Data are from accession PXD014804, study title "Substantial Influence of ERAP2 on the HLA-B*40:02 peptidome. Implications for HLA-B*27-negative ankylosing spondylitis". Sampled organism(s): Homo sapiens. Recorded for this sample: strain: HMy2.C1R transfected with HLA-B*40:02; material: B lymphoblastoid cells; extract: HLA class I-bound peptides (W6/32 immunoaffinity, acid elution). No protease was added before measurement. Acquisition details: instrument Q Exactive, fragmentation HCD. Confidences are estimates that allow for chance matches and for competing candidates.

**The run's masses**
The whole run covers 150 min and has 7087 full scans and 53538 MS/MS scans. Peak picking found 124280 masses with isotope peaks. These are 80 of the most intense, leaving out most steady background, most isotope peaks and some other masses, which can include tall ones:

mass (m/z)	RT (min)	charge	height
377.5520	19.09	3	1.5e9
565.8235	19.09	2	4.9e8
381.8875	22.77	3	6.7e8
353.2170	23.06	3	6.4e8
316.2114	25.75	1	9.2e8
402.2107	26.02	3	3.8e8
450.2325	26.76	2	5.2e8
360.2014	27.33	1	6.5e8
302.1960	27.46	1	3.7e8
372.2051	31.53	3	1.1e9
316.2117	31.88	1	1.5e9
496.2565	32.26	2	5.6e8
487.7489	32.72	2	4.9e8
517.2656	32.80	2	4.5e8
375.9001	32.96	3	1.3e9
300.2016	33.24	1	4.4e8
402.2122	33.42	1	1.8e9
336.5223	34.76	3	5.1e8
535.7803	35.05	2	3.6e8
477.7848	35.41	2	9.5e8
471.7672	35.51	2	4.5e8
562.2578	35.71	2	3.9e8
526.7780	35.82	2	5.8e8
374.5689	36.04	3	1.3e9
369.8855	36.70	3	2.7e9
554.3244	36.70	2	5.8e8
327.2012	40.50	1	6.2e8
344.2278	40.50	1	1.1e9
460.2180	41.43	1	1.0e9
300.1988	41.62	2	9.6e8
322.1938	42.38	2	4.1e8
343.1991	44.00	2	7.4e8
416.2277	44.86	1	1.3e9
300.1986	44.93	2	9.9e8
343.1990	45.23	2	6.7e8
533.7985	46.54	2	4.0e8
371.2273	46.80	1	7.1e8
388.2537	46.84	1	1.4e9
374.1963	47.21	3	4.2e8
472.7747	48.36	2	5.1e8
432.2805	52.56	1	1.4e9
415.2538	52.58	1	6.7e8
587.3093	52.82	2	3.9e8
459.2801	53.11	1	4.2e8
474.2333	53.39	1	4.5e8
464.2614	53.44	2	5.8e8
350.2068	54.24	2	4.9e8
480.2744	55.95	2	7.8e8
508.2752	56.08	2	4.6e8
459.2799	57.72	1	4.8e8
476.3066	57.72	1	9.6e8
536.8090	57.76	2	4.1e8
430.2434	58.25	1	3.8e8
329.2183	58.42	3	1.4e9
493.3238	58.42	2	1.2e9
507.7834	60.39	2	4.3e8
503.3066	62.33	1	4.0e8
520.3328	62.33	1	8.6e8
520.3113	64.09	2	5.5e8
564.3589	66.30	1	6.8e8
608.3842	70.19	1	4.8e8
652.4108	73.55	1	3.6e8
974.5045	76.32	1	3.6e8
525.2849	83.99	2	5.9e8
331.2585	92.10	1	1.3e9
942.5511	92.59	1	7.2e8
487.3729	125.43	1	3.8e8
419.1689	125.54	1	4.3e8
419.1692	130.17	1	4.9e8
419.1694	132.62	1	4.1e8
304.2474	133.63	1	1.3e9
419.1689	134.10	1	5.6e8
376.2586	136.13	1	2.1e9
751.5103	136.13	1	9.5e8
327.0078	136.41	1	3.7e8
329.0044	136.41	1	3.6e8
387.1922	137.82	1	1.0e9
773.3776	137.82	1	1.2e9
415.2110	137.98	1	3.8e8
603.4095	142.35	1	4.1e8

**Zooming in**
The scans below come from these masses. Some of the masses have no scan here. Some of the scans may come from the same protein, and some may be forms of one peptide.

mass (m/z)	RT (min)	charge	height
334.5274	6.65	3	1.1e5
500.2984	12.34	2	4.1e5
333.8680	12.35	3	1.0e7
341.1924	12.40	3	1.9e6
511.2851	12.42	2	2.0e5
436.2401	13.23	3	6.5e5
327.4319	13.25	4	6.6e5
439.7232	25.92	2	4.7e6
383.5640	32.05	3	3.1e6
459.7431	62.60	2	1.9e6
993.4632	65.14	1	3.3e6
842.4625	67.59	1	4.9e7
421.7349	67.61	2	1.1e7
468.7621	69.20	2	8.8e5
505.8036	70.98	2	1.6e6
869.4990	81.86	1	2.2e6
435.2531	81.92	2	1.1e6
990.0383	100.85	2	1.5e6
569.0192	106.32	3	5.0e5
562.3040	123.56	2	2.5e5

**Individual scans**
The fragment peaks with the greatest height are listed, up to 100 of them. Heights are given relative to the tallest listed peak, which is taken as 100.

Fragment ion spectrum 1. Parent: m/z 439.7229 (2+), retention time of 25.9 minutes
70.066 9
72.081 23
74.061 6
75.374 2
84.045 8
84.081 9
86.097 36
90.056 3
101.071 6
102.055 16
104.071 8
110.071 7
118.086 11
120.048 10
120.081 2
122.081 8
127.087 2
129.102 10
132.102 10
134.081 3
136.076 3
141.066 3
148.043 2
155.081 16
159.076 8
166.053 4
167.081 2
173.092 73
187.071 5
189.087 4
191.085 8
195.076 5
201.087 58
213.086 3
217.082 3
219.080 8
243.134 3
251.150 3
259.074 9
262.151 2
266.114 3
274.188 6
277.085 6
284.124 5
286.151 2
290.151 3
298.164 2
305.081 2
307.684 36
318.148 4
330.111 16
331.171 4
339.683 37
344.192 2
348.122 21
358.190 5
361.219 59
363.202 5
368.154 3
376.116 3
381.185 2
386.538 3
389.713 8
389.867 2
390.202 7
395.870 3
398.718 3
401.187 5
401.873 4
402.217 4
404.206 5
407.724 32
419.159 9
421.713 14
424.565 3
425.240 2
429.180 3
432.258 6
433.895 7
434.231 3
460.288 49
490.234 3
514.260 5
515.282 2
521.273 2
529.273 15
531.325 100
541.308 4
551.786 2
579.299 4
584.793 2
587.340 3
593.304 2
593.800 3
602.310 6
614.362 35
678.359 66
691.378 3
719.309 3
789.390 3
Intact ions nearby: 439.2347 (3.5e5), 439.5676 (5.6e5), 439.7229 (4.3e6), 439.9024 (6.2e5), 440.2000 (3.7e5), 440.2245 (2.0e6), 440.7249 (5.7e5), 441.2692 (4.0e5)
Possible identities: {"AEM(ox)AVSRV": 0.99}
Annotation: imm. V = 72.081; imm. E-H2O = 84.045; imm. E = 102.055; y1+ = 118.086; a2+ = 173.092; int(M(ox)A-CO) = 191.085; b2+ = 201.087; int(M(ox)A) = 219.080; int(EM(ox)-H2O) = 259.074; y2+ = 274.188; int(EM(ox)) = 277.085; b3-CH4SO+ = 284.124; y6-CH4SO++ = 307.684; int(M(ox)AV) = 318.148; b3-H2O+ = 330.111; y6-NH3++ = 331.171; y6++ = 339.683; y3-NH3+ = 344.192; b3+ = 348.122; y3+ = 361.219; b7++ = 381.185; y7++ = 404.206; prec-CH4SO++ = 407.724; b4+ = 419.159; y4+ = 460.288; y5+ = 531.325; y6-CH4SO+ = 614.362; y6+ = 678.359; y7-H2O+ = 789.390

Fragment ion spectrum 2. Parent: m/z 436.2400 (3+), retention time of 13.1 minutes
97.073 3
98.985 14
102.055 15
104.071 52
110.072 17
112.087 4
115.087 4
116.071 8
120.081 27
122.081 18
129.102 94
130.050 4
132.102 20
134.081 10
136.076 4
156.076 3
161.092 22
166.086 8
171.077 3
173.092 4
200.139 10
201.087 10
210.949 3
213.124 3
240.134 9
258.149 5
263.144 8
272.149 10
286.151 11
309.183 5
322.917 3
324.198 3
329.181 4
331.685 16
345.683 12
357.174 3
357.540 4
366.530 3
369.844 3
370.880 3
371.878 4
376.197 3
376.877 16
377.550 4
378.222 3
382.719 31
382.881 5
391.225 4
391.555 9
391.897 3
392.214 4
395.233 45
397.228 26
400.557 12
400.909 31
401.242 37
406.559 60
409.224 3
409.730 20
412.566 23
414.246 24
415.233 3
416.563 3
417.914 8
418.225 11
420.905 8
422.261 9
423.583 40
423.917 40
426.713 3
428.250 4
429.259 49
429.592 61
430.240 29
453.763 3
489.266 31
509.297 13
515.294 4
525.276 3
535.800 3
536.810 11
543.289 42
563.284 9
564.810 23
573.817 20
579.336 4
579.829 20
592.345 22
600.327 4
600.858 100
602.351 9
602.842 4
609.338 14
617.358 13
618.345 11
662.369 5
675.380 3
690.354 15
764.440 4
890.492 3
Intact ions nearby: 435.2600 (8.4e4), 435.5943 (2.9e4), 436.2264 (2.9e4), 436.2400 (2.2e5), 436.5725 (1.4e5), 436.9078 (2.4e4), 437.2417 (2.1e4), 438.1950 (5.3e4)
Possible identities: {"REKEFKAKEAA": 0.90}
Annotation: imm. E = 102.055; imm. R-NH3 = 112.087; imm. F = 120.081; y2+ = 161.092; b4-H2O++ = 263.144; b4++ = 272.149; b2+ = 286.151; y6++ = 309.183; int(AKE) = 329.181; b5++ = 345.683; y7++ = 382.719; b6++ = 409.730; b3+ = 414.246; y4+ = 418.225; prec-H2O+++ = 430.240; y5+ = 489.266; b8++ = 509.297; a4+ = 515.294; b4-H2O+ = 525.276; b4+ = 543.289; b9-H2O++ = 564.810; b9++ = 573.817; y6-NH3+ = 600.327; b10++ = 609.338; y6+ = 617.358; b5+ = 690.354; y7+ = 764.440

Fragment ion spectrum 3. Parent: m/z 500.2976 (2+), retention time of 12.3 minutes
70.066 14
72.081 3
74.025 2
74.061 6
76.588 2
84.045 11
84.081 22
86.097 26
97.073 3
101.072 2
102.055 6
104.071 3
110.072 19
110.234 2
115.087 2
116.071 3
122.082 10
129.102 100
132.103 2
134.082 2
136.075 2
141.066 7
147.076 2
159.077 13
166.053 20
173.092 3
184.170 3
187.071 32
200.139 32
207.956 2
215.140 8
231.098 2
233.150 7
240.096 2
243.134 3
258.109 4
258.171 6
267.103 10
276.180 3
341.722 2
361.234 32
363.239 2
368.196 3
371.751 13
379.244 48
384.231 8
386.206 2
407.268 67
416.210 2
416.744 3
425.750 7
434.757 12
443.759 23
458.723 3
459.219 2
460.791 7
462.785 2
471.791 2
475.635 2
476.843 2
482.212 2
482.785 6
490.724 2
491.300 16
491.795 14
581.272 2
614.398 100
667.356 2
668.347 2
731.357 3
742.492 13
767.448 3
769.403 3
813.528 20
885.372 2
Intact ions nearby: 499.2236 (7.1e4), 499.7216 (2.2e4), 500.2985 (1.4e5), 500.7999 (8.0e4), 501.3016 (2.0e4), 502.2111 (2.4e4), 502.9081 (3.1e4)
Possible identities: {"GEAKPRKTL": 0.90}
Annotation: imm. P = 70.066; imm. T = 74.061; imm. E-H2O = 84.045; imm. K-NH3 = 84.081; imm. L/I = 86.097; imm. E = 102.055; y1+ = 132.103; a2+ = 159.077; b2+ = 187.071; int(AK) = 200.139; y2-H2O+ = 215.140; y2+ = 233.150; b3-H2O+ = 240.096; b3+ = 258.109; y6-NH3++ = 363.239; b4-H2O+ = 368.196; y6++ = 371.751; b7++ = 384.231; b4+ = 386.206; y7++ = 407.268; b8-H2O++ = 425.750; b8++ = 434.757; y8-H2O++ = 462.785; y8++ = 471.791; prec-H2O++ = 491.300; prec-NH3++ = 491.795; y5+ = 614.398; y6+ = 742.492; b7+ = 767.448; y7+ = 813.528

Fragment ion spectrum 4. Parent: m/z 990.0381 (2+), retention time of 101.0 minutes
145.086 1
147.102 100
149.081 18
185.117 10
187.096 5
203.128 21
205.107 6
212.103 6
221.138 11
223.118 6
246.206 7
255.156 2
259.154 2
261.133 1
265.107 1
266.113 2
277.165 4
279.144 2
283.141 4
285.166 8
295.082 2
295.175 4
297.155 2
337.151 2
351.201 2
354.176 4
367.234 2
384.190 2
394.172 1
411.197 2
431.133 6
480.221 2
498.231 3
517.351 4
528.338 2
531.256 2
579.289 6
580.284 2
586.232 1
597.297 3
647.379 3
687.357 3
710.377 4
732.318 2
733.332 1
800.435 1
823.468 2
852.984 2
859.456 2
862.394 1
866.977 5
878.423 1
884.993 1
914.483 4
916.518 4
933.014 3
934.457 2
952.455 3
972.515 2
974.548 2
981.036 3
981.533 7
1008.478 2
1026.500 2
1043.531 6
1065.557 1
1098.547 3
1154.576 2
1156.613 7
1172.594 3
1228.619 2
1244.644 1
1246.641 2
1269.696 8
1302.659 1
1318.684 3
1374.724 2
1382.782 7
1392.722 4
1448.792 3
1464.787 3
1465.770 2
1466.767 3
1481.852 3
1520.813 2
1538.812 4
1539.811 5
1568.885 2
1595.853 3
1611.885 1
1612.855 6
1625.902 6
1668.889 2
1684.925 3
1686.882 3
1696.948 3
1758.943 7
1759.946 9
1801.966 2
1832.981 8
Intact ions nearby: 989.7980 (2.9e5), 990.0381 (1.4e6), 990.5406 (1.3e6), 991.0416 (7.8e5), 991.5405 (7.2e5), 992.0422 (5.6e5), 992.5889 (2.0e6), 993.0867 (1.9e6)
Possible identities: {"NPAAGSVILLENLRFHVE": 0.99}
Annotation: b2+ = 212.103; b3-NH3+ = 266.113; b3+ = 283.141; int(PAAG) = 297.155; b4-NH3+ = 337.151; b4+ = 354.176; y3+ = 384.190; b5-NH3+ = 394.172; b5+ = 411.197; b6-H2O+ = 480.221; b6+ = 498.231; y4+ = 531.256; b7-H2O+ = 579.289; b7+ = 597.297; y5+ = 687.357; b8+ = 710.377; y6+ = 800.435; b9+ = 823.468; b16++ = 866.977; y7+ = 914.483; b17++ = 916.518; y17++ = 933.014; prec-H2O++ = 981.036; prec-NH3++ = 981.533; y8-NH3+ = 1026.500; y8+ = 1043.531; y9+ = 1156.613; y10+ = 1269.696; y11+ = 1382.782; y12+ = 1481.852; y13+ = 1568.885; y14+ = 1625.902; y15+ = 1696.948

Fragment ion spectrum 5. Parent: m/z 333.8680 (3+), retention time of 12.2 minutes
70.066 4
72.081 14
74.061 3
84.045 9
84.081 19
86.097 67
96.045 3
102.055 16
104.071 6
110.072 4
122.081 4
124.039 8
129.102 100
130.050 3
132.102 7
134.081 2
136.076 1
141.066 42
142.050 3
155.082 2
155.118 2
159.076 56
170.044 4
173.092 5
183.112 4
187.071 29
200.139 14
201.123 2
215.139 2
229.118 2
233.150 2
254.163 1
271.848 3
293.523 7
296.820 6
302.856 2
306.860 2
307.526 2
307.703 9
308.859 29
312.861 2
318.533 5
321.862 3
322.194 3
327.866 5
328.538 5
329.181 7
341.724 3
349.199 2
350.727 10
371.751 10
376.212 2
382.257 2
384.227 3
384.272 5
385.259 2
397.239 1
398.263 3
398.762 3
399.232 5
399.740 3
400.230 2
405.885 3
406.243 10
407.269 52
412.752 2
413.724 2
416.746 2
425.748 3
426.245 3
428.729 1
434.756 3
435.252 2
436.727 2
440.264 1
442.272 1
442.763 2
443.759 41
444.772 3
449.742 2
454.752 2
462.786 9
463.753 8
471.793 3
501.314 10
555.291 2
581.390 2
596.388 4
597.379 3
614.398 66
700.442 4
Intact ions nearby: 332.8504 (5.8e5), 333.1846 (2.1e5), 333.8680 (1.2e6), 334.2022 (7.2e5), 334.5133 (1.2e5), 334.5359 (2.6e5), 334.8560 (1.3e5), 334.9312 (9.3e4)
Same neutral mass as scan 3, in a different charge state and at about the same time. Recurring here: that scan's b7++, b8++, y1+, y2+, y5+, y6++, y7++ and y8++.
Possible identities: {"GEAKPRKTL": 0.90}
Annotation: imm. P = 70.066; imm. T = 74.061; imm. E-H2O = 84.045; imm. K-NH3 = 84.081; imm. L/I = 86.097; imm. E = 102.055; y1+ = 132.102; a2+ = 159.076; b2+ = 187.071; int(AK) = 200.139; y2-H2O+ = 215.139; y2+ = 233.150; int(PR) = 254.163; y7+++ = 271.848; y5++ = 307.703; prec-H2O+++ = 327.866; int(EAK) = 329.181; y6++ = 371.751; int(KPR) = 382.257; b7++ = 384.227; y7-H2O++ = 398.263; y7++ = 407.269; b8-H2O++ = 425.748; b8-NH3++ = 426.245; b8++ = 434.756; y8-H2O++ = 462.786; y8++ = 471.793; y5-H2O+ = 596.388; y5+ = 614.398

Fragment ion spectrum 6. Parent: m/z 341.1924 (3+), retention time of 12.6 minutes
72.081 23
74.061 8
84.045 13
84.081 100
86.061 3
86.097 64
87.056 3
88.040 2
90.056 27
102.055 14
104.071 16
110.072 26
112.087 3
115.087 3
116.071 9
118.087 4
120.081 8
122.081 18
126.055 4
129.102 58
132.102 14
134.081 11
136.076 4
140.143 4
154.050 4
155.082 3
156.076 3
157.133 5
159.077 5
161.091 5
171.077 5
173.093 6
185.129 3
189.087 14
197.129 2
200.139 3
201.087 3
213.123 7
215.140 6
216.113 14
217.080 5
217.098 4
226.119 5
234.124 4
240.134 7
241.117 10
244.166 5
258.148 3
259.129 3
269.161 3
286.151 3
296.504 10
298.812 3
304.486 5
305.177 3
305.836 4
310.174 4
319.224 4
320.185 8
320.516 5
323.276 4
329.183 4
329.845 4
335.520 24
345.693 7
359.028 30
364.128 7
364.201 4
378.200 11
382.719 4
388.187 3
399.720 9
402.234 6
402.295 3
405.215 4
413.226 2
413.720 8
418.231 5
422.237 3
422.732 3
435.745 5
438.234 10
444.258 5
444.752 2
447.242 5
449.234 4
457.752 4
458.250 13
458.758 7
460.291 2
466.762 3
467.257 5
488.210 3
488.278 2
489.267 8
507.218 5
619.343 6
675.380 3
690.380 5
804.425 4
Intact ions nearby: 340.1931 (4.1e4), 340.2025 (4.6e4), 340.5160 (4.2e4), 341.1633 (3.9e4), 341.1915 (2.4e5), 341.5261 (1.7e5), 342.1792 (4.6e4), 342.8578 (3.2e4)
Compared with scan 2, the neutral mass is about 285.14 Da lighter. Recurring here: that scan's y2+, y4+, y5+ and y7++. Shifted by that mass, divided by the ion's charge: scan 2's b4+ to 258.148 (b2+ here), b5+ to 405.215 (b3+ here), b10++ to 466.762 (b8++ here).
Possible identities: {"KEFKAKEAA": 0.90}
Annotation: imm. E-H2O = 84.045; imm. K-NH3 = 84.081; y1+ = 90.056; imm. E = 102.055; imm. F = 120.081; y2+ = 161.091; b2-H2O+ = 240.134; b2-NH3+ = 241.117; b2+ = 258.148; prec-NH3+++ = 335.520; y7++ = 382.719; b3-NH3+ = 388.187; b3+ = 405.215; y4+ = 418.231; b7-H2O++ = 422.237; b7-NH3++ = 422.732; y8-H2O++ = 438.234; y8++ = 447.242; b8-H2O++ = 457.752; b8-NH3++ = 458.250; b8++ = 466.762; y5+ = 489.267

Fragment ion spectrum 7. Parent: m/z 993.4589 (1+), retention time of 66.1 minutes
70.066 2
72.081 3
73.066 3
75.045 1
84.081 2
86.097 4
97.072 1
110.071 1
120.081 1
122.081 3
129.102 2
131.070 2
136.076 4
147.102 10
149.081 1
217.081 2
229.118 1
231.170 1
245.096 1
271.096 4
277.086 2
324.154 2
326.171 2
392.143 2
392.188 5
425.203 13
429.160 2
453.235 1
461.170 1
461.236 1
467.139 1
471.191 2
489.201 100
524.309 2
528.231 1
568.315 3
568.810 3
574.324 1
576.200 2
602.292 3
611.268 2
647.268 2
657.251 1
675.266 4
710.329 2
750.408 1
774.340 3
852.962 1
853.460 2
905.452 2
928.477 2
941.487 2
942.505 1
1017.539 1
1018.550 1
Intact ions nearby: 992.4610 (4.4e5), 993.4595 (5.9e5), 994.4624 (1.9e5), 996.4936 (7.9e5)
Possible identities: {"LDYLPPEM(ox)": 0.75}
Annotation: imm. P = 70.066; imm. L/I = 86.097; imm. Y = 136.076; b2+ = 229.118; y2-H2O+ = 277.086; int(PPE) = 324.154; y3+ = 392.143; b3+ = 392.188; y4-CH4SO+ = 425.203; y4-H2O+ = 471.191; y4+ = 489.201; y5+ = 602.292

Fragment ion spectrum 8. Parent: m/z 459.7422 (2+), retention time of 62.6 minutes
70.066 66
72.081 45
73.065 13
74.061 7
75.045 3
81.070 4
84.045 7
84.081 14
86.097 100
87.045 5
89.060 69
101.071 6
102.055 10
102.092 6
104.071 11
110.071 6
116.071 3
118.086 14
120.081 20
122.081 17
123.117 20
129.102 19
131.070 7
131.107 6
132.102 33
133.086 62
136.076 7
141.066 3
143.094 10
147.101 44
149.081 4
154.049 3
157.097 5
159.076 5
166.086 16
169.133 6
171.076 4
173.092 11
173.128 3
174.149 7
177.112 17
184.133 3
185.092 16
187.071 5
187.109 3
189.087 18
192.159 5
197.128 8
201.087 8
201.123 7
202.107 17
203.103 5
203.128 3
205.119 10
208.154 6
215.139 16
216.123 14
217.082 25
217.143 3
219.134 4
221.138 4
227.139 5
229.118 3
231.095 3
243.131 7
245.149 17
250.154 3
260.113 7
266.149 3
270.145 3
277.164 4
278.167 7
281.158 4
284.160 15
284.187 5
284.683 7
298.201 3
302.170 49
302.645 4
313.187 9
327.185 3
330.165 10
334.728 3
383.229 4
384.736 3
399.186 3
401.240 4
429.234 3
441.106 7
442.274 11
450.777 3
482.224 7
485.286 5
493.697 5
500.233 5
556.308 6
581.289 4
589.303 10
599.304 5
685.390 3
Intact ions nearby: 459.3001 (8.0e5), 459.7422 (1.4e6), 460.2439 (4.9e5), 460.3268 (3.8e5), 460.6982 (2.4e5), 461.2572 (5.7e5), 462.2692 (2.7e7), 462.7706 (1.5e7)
Possible identities: {"SELSTVPSV": 0.95}
Annotation: imm. P = 70.066; imm. V = 72.081; imm. T = 74.061; imm. E-H2O = 84.045; imm. L/I = 86.097; imm. E = 102.055; y1+ = 118.086; y2-H2O+ = 187.109; a2+ = 189.087; y2+ = 205.119; b2+ = 217.082; y3-H2O+ = 284.160; y3+ = 302.170; b3+ = 330.165; y4-H2O+ = 383.229; b4-H2O+ = 399.186; y4+ = 401.240; b5-H2O+ = 500.233; b6-H2O+ = 599.304

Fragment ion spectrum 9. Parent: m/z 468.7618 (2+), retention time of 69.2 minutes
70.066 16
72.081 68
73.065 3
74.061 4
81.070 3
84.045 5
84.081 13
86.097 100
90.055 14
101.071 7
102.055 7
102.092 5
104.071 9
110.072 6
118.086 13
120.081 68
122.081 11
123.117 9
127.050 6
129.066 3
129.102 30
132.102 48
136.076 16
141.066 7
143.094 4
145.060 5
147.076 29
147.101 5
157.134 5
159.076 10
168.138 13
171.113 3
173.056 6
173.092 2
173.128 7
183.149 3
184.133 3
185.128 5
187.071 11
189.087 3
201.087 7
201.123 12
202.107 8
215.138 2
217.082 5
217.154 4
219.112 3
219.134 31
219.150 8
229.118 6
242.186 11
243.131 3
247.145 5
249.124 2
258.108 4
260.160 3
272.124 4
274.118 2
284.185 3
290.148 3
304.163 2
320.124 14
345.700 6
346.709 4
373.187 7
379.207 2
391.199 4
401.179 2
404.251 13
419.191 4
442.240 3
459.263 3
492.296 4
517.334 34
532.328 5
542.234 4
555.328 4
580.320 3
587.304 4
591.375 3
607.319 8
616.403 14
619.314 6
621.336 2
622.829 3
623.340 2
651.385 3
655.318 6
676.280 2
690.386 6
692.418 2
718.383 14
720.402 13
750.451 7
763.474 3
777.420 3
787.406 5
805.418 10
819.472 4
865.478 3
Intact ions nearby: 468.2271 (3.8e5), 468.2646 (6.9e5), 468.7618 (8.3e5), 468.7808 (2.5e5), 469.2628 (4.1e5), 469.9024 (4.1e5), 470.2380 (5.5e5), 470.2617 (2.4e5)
Possible identities: {"ADVRLYSL": 0.99}
Annotation: imm. V = 72.081; imm. L/I = 86.097; y1+ = 132.102; imm. Y = 136.076; a2+ = 159.076; b2+ = 187.071; y2-H2O+ = 201.123; y2+ = 219.134; b4+ = 442.240; b5+ = 555.328; y5+ = 651.385; b6+ = 718.383; y6+ = 750.451; a7+ = 777.420; b7-H2O+ = 787.406; b7+ = 805.418; y7+ = 865.478

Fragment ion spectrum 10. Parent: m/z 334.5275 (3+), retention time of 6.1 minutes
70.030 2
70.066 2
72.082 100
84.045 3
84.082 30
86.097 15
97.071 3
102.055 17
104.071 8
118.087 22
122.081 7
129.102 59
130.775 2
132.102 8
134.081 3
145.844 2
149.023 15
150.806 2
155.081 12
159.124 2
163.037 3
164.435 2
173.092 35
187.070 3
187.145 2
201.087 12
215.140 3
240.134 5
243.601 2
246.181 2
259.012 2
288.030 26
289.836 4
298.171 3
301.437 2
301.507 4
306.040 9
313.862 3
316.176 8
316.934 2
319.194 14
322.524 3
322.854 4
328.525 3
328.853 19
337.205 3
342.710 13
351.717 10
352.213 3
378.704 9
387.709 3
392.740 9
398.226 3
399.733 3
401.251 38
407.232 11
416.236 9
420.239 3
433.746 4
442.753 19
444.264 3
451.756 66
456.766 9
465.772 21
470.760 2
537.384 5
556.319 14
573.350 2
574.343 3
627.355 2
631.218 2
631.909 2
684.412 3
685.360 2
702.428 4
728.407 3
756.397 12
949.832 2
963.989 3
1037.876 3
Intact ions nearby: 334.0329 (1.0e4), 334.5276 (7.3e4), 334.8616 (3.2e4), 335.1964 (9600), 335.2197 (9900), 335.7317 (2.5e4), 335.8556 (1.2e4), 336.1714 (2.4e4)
Possible identities: {"AEKRAAEKV": 0.90}
Annotation: imm. V = 72.082; imm. E-H2O = 84.045; imm. K-NH3 = 84.082; imm. E = 102.055; y1+ = 118.087; a2+ = 173.092; b2+ = 201.087; y2+ = 246.181; prec-H2O+++ = 328.525; prec-NH3+++ = 328.853; y6++ = 337.205; b7++ = 378.704; y7-NH3++ = 392.740; y7++ = 401.251; b8-H2O++ = 433.746; b8++ = 442.753; y8-H2O++ = 456.766; y8++ = 465.772; b5+ = 556.319; b6+ = 627.355; a7+ = 728.407; b7+ = 756.397

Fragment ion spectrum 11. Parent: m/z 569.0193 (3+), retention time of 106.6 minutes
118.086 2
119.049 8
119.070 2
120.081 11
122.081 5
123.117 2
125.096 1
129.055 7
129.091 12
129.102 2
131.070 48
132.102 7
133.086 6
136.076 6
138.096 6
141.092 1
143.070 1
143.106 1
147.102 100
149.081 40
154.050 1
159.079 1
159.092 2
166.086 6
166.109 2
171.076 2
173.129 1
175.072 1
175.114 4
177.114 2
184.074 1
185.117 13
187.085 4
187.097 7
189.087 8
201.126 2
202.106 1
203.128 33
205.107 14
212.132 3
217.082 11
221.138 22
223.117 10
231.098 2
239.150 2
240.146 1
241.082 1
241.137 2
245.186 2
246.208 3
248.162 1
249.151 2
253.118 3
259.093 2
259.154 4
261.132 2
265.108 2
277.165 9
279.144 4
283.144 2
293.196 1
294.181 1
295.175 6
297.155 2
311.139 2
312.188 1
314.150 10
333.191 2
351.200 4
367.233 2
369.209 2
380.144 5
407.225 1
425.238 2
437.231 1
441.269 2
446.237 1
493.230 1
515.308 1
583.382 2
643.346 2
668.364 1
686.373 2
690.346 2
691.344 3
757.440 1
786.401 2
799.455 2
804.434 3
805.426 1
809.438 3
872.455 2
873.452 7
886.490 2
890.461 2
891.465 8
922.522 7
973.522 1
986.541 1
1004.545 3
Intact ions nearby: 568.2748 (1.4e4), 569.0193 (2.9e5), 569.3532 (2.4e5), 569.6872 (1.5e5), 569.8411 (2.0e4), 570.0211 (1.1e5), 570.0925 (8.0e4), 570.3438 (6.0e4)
Possible identities: none found

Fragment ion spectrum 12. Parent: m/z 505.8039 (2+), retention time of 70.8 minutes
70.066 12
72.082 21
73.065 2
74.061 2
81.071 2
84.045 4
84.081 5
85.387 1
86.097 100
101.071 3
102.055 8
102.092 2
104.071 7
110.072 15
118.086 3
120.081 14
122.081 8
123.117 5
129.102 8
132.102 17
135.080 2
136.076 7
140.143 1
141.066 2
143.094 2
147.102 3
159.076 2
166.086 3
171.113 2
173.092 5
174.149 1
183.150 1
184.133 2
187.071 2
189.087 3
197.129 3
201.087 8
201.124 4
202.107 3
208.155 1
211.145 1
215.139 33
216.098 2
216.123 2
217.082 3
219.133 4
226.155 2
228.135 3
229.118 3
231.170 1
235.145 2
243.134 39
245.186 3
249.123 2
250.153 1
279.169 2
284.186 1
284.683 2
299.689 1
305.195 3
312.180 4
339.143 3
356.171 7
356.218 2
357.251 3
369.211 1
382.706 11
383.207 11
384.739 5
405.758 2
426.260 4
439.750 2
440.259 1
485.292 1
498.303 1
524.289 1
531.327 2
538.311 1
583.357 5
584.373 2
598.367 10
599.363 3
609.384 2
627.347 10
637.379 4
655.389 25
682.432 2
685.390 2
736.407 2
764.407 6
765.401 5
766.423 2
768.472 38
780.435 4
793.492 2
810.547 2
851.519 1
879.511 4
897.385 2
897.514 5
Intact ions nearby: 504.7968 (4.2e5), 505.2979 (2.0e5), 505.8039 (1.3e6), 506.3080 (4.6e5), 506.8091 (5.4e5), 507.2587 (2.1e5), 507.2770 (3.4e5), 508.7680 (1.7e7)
Possible identities: {"LELGPRNVL": 0.99}
Annotation: imm. P = 70.066; imm. V = 72.082; imm. E-H2O = 84.045; imm. L/I = 86.097; imm. E = 102.055; y1+ = 132.102; int(LG) = 171.113; a2+ = 215.139; y2+ = 231.170; b2+ = 243.134; y5++ = 299.689; b3+ = 356.218; y7++ = 384.739; b8++ = 440.259; y5+ = 598.367; y6+ = 655.389; y7+ = 768.472; b7+ = 780.435; b8+ = 879.511; y8+ = 897.514

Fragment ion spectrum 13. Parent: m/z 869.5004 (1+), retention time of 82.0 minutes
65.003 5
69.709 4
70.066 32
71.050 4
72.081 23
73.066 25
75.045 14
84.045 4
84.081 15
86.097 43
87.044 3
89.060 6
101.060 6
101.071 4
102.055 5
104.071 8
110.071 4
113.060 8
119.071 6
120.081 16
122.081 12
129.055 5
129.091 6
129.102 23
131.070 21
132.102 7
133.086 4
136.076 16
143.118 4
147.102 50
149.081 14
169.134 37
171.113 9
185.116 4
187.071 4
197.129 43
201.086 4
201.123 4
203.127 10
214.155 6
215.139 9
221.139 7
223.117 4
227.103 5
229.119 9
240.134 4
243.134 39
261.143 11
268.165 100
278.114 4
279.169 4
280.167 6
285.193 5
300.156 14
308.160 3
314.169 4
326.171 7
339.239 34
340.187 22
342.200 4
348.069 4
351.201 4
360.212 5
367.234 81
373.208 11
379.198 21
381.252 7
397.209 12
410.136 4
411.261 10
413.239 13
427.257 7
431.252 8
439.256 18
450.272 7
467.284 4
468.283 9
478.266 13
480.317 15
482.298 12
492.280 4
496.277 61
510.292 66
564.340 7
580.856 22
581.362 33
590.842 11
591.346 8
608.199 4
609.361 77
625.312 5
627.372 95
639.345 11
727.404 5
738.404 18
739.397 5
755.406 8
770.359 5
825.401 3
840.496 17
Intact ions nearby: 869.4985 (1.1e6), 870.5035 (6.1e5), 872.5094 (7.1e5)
Possible identities: {"LEPVAVEL": 0.99}
Annotation: imm. P = 70.066; imm. V = 72.081; imm. E-H2O = 84.045; imm. L/I = 86.097; imm. E = 102.055; y1+ = 132.102; a2+ = 215.139; b2+ = 243.134; y2+ = 261.143; int(PVA) = 268.165; int(AVE) = 300.156; int(EPV-H2O) = 308.160; int(EPV) = 326.171; b3+ = 340.187; y3-H2O+ = 342.200; y3+ = 360.212; int(PVAV) = 367.234; int(EPVA) = 397.209; a4+ = 411.261; y4-H2O+ = 413.239; y4+ = 431.252; b4+ = 439.256; a5+ = 482.298; b5-H2O+ = 492.280; int(PVAVE) = 496.277; b5+ = 510.292; a6+ = 581.362; b6-H2O+ = 591.346; b6+ = 609.361; y6+ = 627.372; b7+ = 738.404

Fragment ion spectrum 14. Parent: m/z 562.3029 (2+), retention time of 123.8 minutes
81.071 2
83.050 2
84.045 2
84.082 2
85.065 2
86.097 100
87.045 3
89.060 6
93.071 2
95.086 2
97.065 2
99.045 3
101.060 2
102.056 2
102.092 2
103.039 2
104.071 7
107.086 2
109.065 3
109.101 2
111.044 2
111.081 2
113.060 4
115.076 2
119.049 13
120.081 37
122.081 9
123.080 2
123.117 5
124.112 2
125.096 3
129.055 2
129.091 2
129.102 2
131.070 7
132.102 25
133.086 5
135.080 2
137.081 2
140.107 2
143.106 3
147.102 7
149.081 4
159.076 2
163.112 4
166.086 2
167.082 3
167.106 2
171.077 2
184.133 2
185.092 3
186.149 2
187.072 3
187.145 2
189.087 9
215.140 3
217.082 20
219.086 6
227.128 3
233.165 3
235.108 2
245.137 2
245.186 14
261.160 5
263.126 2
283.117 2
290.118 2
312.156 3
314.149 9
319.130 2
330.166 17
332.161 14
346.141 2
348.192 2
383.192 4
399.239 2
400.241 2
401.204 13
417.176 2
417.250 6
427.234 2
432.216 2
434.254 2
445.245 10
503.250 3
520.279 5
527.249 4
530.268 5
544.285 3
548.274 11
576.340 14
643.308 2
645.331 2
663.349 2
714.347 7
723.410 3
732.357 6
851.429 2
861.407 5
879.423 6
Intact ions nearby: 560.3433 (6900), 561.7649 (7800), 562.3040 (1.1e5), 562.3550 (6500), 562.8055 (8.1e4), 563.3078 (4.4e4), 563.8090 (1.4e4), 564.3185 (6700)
Possible identities: {"SELAFPSFLL": 0.99}
Annotation: imm. E-H2O = 84.045; imm. L/I = 86.097; imm. E = 102.056; imm. F = 120.081; y1+ = 132.102; int(PS-H2O) = 167.082; int(PS) = 185.092; a2+ = 189.087; b2+ = 217.082; int(FL-CO) = 233.165; int(SF) = 235.108; y2+ = 245.186; int(FL) = 261.160; b3-H2O+ = 312.156; int(FPS-H2O) = 314.149; b3+ = 330.166; int(FPS) = 332.161; int(SFL) = 348.192; b4-H2O+ = 383.192; b4+ = 401.204; int(PSFL) = 445.245; a5+ = 520.279; b5+ = 548.274; y5+ = 576.340; b6+ = 645.331; b7-H2O+ = 714.347; y6+ = 723.410; b7+ = 732.357; a8+ = 851.429; b8-H2O+ = 861.407; b8+ = 879.423

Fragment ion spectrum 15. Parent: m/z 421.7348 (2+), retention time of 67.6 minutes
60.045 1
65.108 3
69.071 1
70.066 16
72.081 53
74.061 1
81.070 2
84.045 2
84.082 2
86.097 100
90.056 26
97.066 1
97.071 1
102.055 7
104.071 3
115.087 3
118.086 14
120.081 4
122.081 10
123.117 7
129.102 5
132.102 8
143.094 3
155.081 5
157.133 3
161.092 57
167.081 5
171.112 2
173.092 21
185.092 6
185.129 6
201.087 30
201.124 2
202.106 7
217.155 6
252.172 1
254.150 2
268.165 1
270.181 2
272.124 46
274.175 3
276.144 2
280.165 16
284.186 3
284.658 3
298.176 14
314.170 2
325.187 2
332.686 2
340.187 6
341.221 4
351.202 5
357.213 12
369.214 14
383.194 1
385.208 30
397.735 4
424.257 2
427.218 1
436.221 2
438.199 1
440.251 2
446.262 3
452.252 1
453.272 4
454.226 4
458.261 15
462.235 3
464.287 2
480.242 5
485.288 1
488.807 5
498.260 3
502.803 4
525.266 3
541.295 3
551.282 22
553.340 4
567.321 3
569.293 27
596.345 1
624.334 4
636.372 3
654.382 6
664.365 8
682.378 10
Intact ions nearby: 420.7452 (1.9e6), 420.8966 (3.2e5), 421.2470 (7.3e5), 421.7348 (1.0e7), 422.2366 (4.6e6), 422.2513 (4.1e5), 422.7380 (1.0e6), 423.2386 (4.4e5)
Possible identities: {"AEALPSLAA": 0.99}
Annotation: imm. S = 60.045; imm. P = 70.066; imm. E-H2O = 84.045; imm. L/I = 86.097; y1+ = 90.056; imm. E = 102.055; int(AL-CO) = 157.133; y2+ = 161.092; int(PS-H2O) = 167.081; a2+ = 173.092; int(PS) = 185.092; int(AL) = 185.129; b2+ = 201.087; int(SL) = 201.124; b3+ = 272.124; y3+ = 274.175; int(LPS-H2O) = 280.165; int(LPS) = 298.176; int(EAL) = 314.170; a4+ = 357.213; int(ALPS) = 369.214; b4+ = 385.208; y5-H2O+ = 440.251; y5+ = 458.261; a6+ = 541.295; b6-H2O+ = 551.282; y6-H2O+ = 553.340; b6+ = 569.293; a7+ = 654.382; b7-H2O+ = 664.365; b7+ = 682.378

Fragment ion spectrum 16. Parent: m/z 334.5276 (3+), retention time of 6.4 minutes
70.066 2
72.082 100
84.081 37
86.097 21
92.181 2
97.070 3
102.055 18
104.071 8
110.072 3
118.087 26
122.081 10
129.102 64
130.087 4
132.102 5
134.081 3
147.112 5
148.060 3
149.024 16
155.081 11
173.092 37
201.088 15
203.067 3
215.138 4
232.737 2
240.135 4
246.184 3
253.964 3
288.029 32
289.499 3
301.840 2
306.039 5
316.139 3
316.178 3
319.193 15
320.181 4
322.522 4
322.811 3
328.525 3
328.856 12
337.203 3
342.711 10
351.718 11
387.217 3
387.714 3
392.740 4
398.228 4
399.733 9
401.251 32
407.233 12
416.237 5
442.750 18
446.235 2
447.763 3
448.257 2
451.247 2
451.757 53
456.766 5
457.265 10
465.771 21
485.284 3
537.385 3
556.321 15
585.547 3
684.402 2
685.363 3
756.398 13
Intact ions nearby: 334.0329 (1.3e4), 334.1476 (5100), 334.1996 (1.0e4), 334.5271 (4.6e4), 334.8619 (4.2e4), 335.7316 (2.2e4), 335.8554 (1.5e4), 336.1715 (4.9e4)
The same precursor as scan 10 and at about the same time. Recurring here: that scan's b5+, b7+, b8++, y1+, y2+, y6++, y7++ and y8++.
Possible identities: {"AEKRAAEKV": 0.85}
Annotation: imm. V = 72.082; imm. K-NH3 = 84.081; imm. E = 102.055; y1+ = 118.087; a2+ = 173.092; b2+ = 201.088; y2+ = 246.184; prec-H2O+++ = 328.525; prec-NH3+++ = 328.856; y6++ = 337.203; y7-NH3++ = 392.740; y7++ = 401.251; b8++ = 442.750; y8-H2O++ = 456.766; y8-NH3++ = 457.265; y8++ = 465.771; b4+ = 485.284; b5+ = 556.321; b7+ = 756.398

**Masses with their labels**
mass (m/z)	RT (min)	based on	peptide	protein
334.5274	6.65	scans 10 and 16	AEKRAAEKV	ATP6V1G1 (or a close relative)
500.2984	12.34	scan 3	GEAKPRKTL	WASHC2A (or a close relative)
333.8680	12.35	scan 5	GEAKPRKTL	WASHC2A (or a close relative)
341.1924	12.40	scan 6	KEFKAKEAA	ATP6V1G1
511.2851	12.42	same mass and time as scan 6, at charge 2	KEFKAKEAA	ATP6V1G1
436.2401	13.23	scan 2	REKEFKAKEAA	ATP6V1G1
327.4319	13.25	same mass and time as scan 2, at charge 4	REKEFKAKEAA	ATP6V1G1
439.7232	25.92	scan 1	AEM(ox)AVSRV	KIAA0930
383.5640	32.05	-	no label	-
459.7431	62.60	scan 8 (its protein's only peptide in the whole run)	SELSTVPSV	NOP2 (rests on one peptide)
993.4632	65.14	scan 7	LDYLPPEM(ox) (uncertain)	AURKB (or a close relative), if the peptide is right
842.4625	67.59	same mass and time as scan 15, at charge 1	AEALPSLAA	CIITA
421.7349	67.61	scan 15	AEALPSLAA	CIITA
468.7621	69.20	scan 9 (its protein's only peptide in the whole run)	ADVRLYSL	PIGB (rests on one peptide)
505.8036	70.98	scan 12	LELGPRNVL	ATP6AP1
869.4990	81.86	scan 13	LEPVAVEL	PGK1
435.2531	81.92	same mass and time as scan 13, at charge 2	LEPVAVEL	PGK1
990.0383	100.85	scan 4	NPAAGSVILLENLRFHVE	PGK1
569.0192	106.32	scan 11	no label	-
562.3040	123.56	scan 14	SELAFPSFLL	CIITA

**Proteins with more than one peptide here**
- Scans 2, 6, 10 and 16: 3 peptides of V-type proton ATPase subunit G 1 (ATP6V1G1, O75348). These scans cover residues 14-22 and 51-61 of its 118 residues. 1 of the peptides could also come from a close relative.
- Scans 4 and 13: 2 peptides of Phosphoglycerate kinase 1 (PGK1, P00558). These scans cover residues 78-85 and 110-127 of its 417 residues.
- Scans 14 and 15: 2 peptides of MHC class II transactivator (CIITA, P33076). These scans cover residues 704-713 and 1036-1044 of its 1130 residues.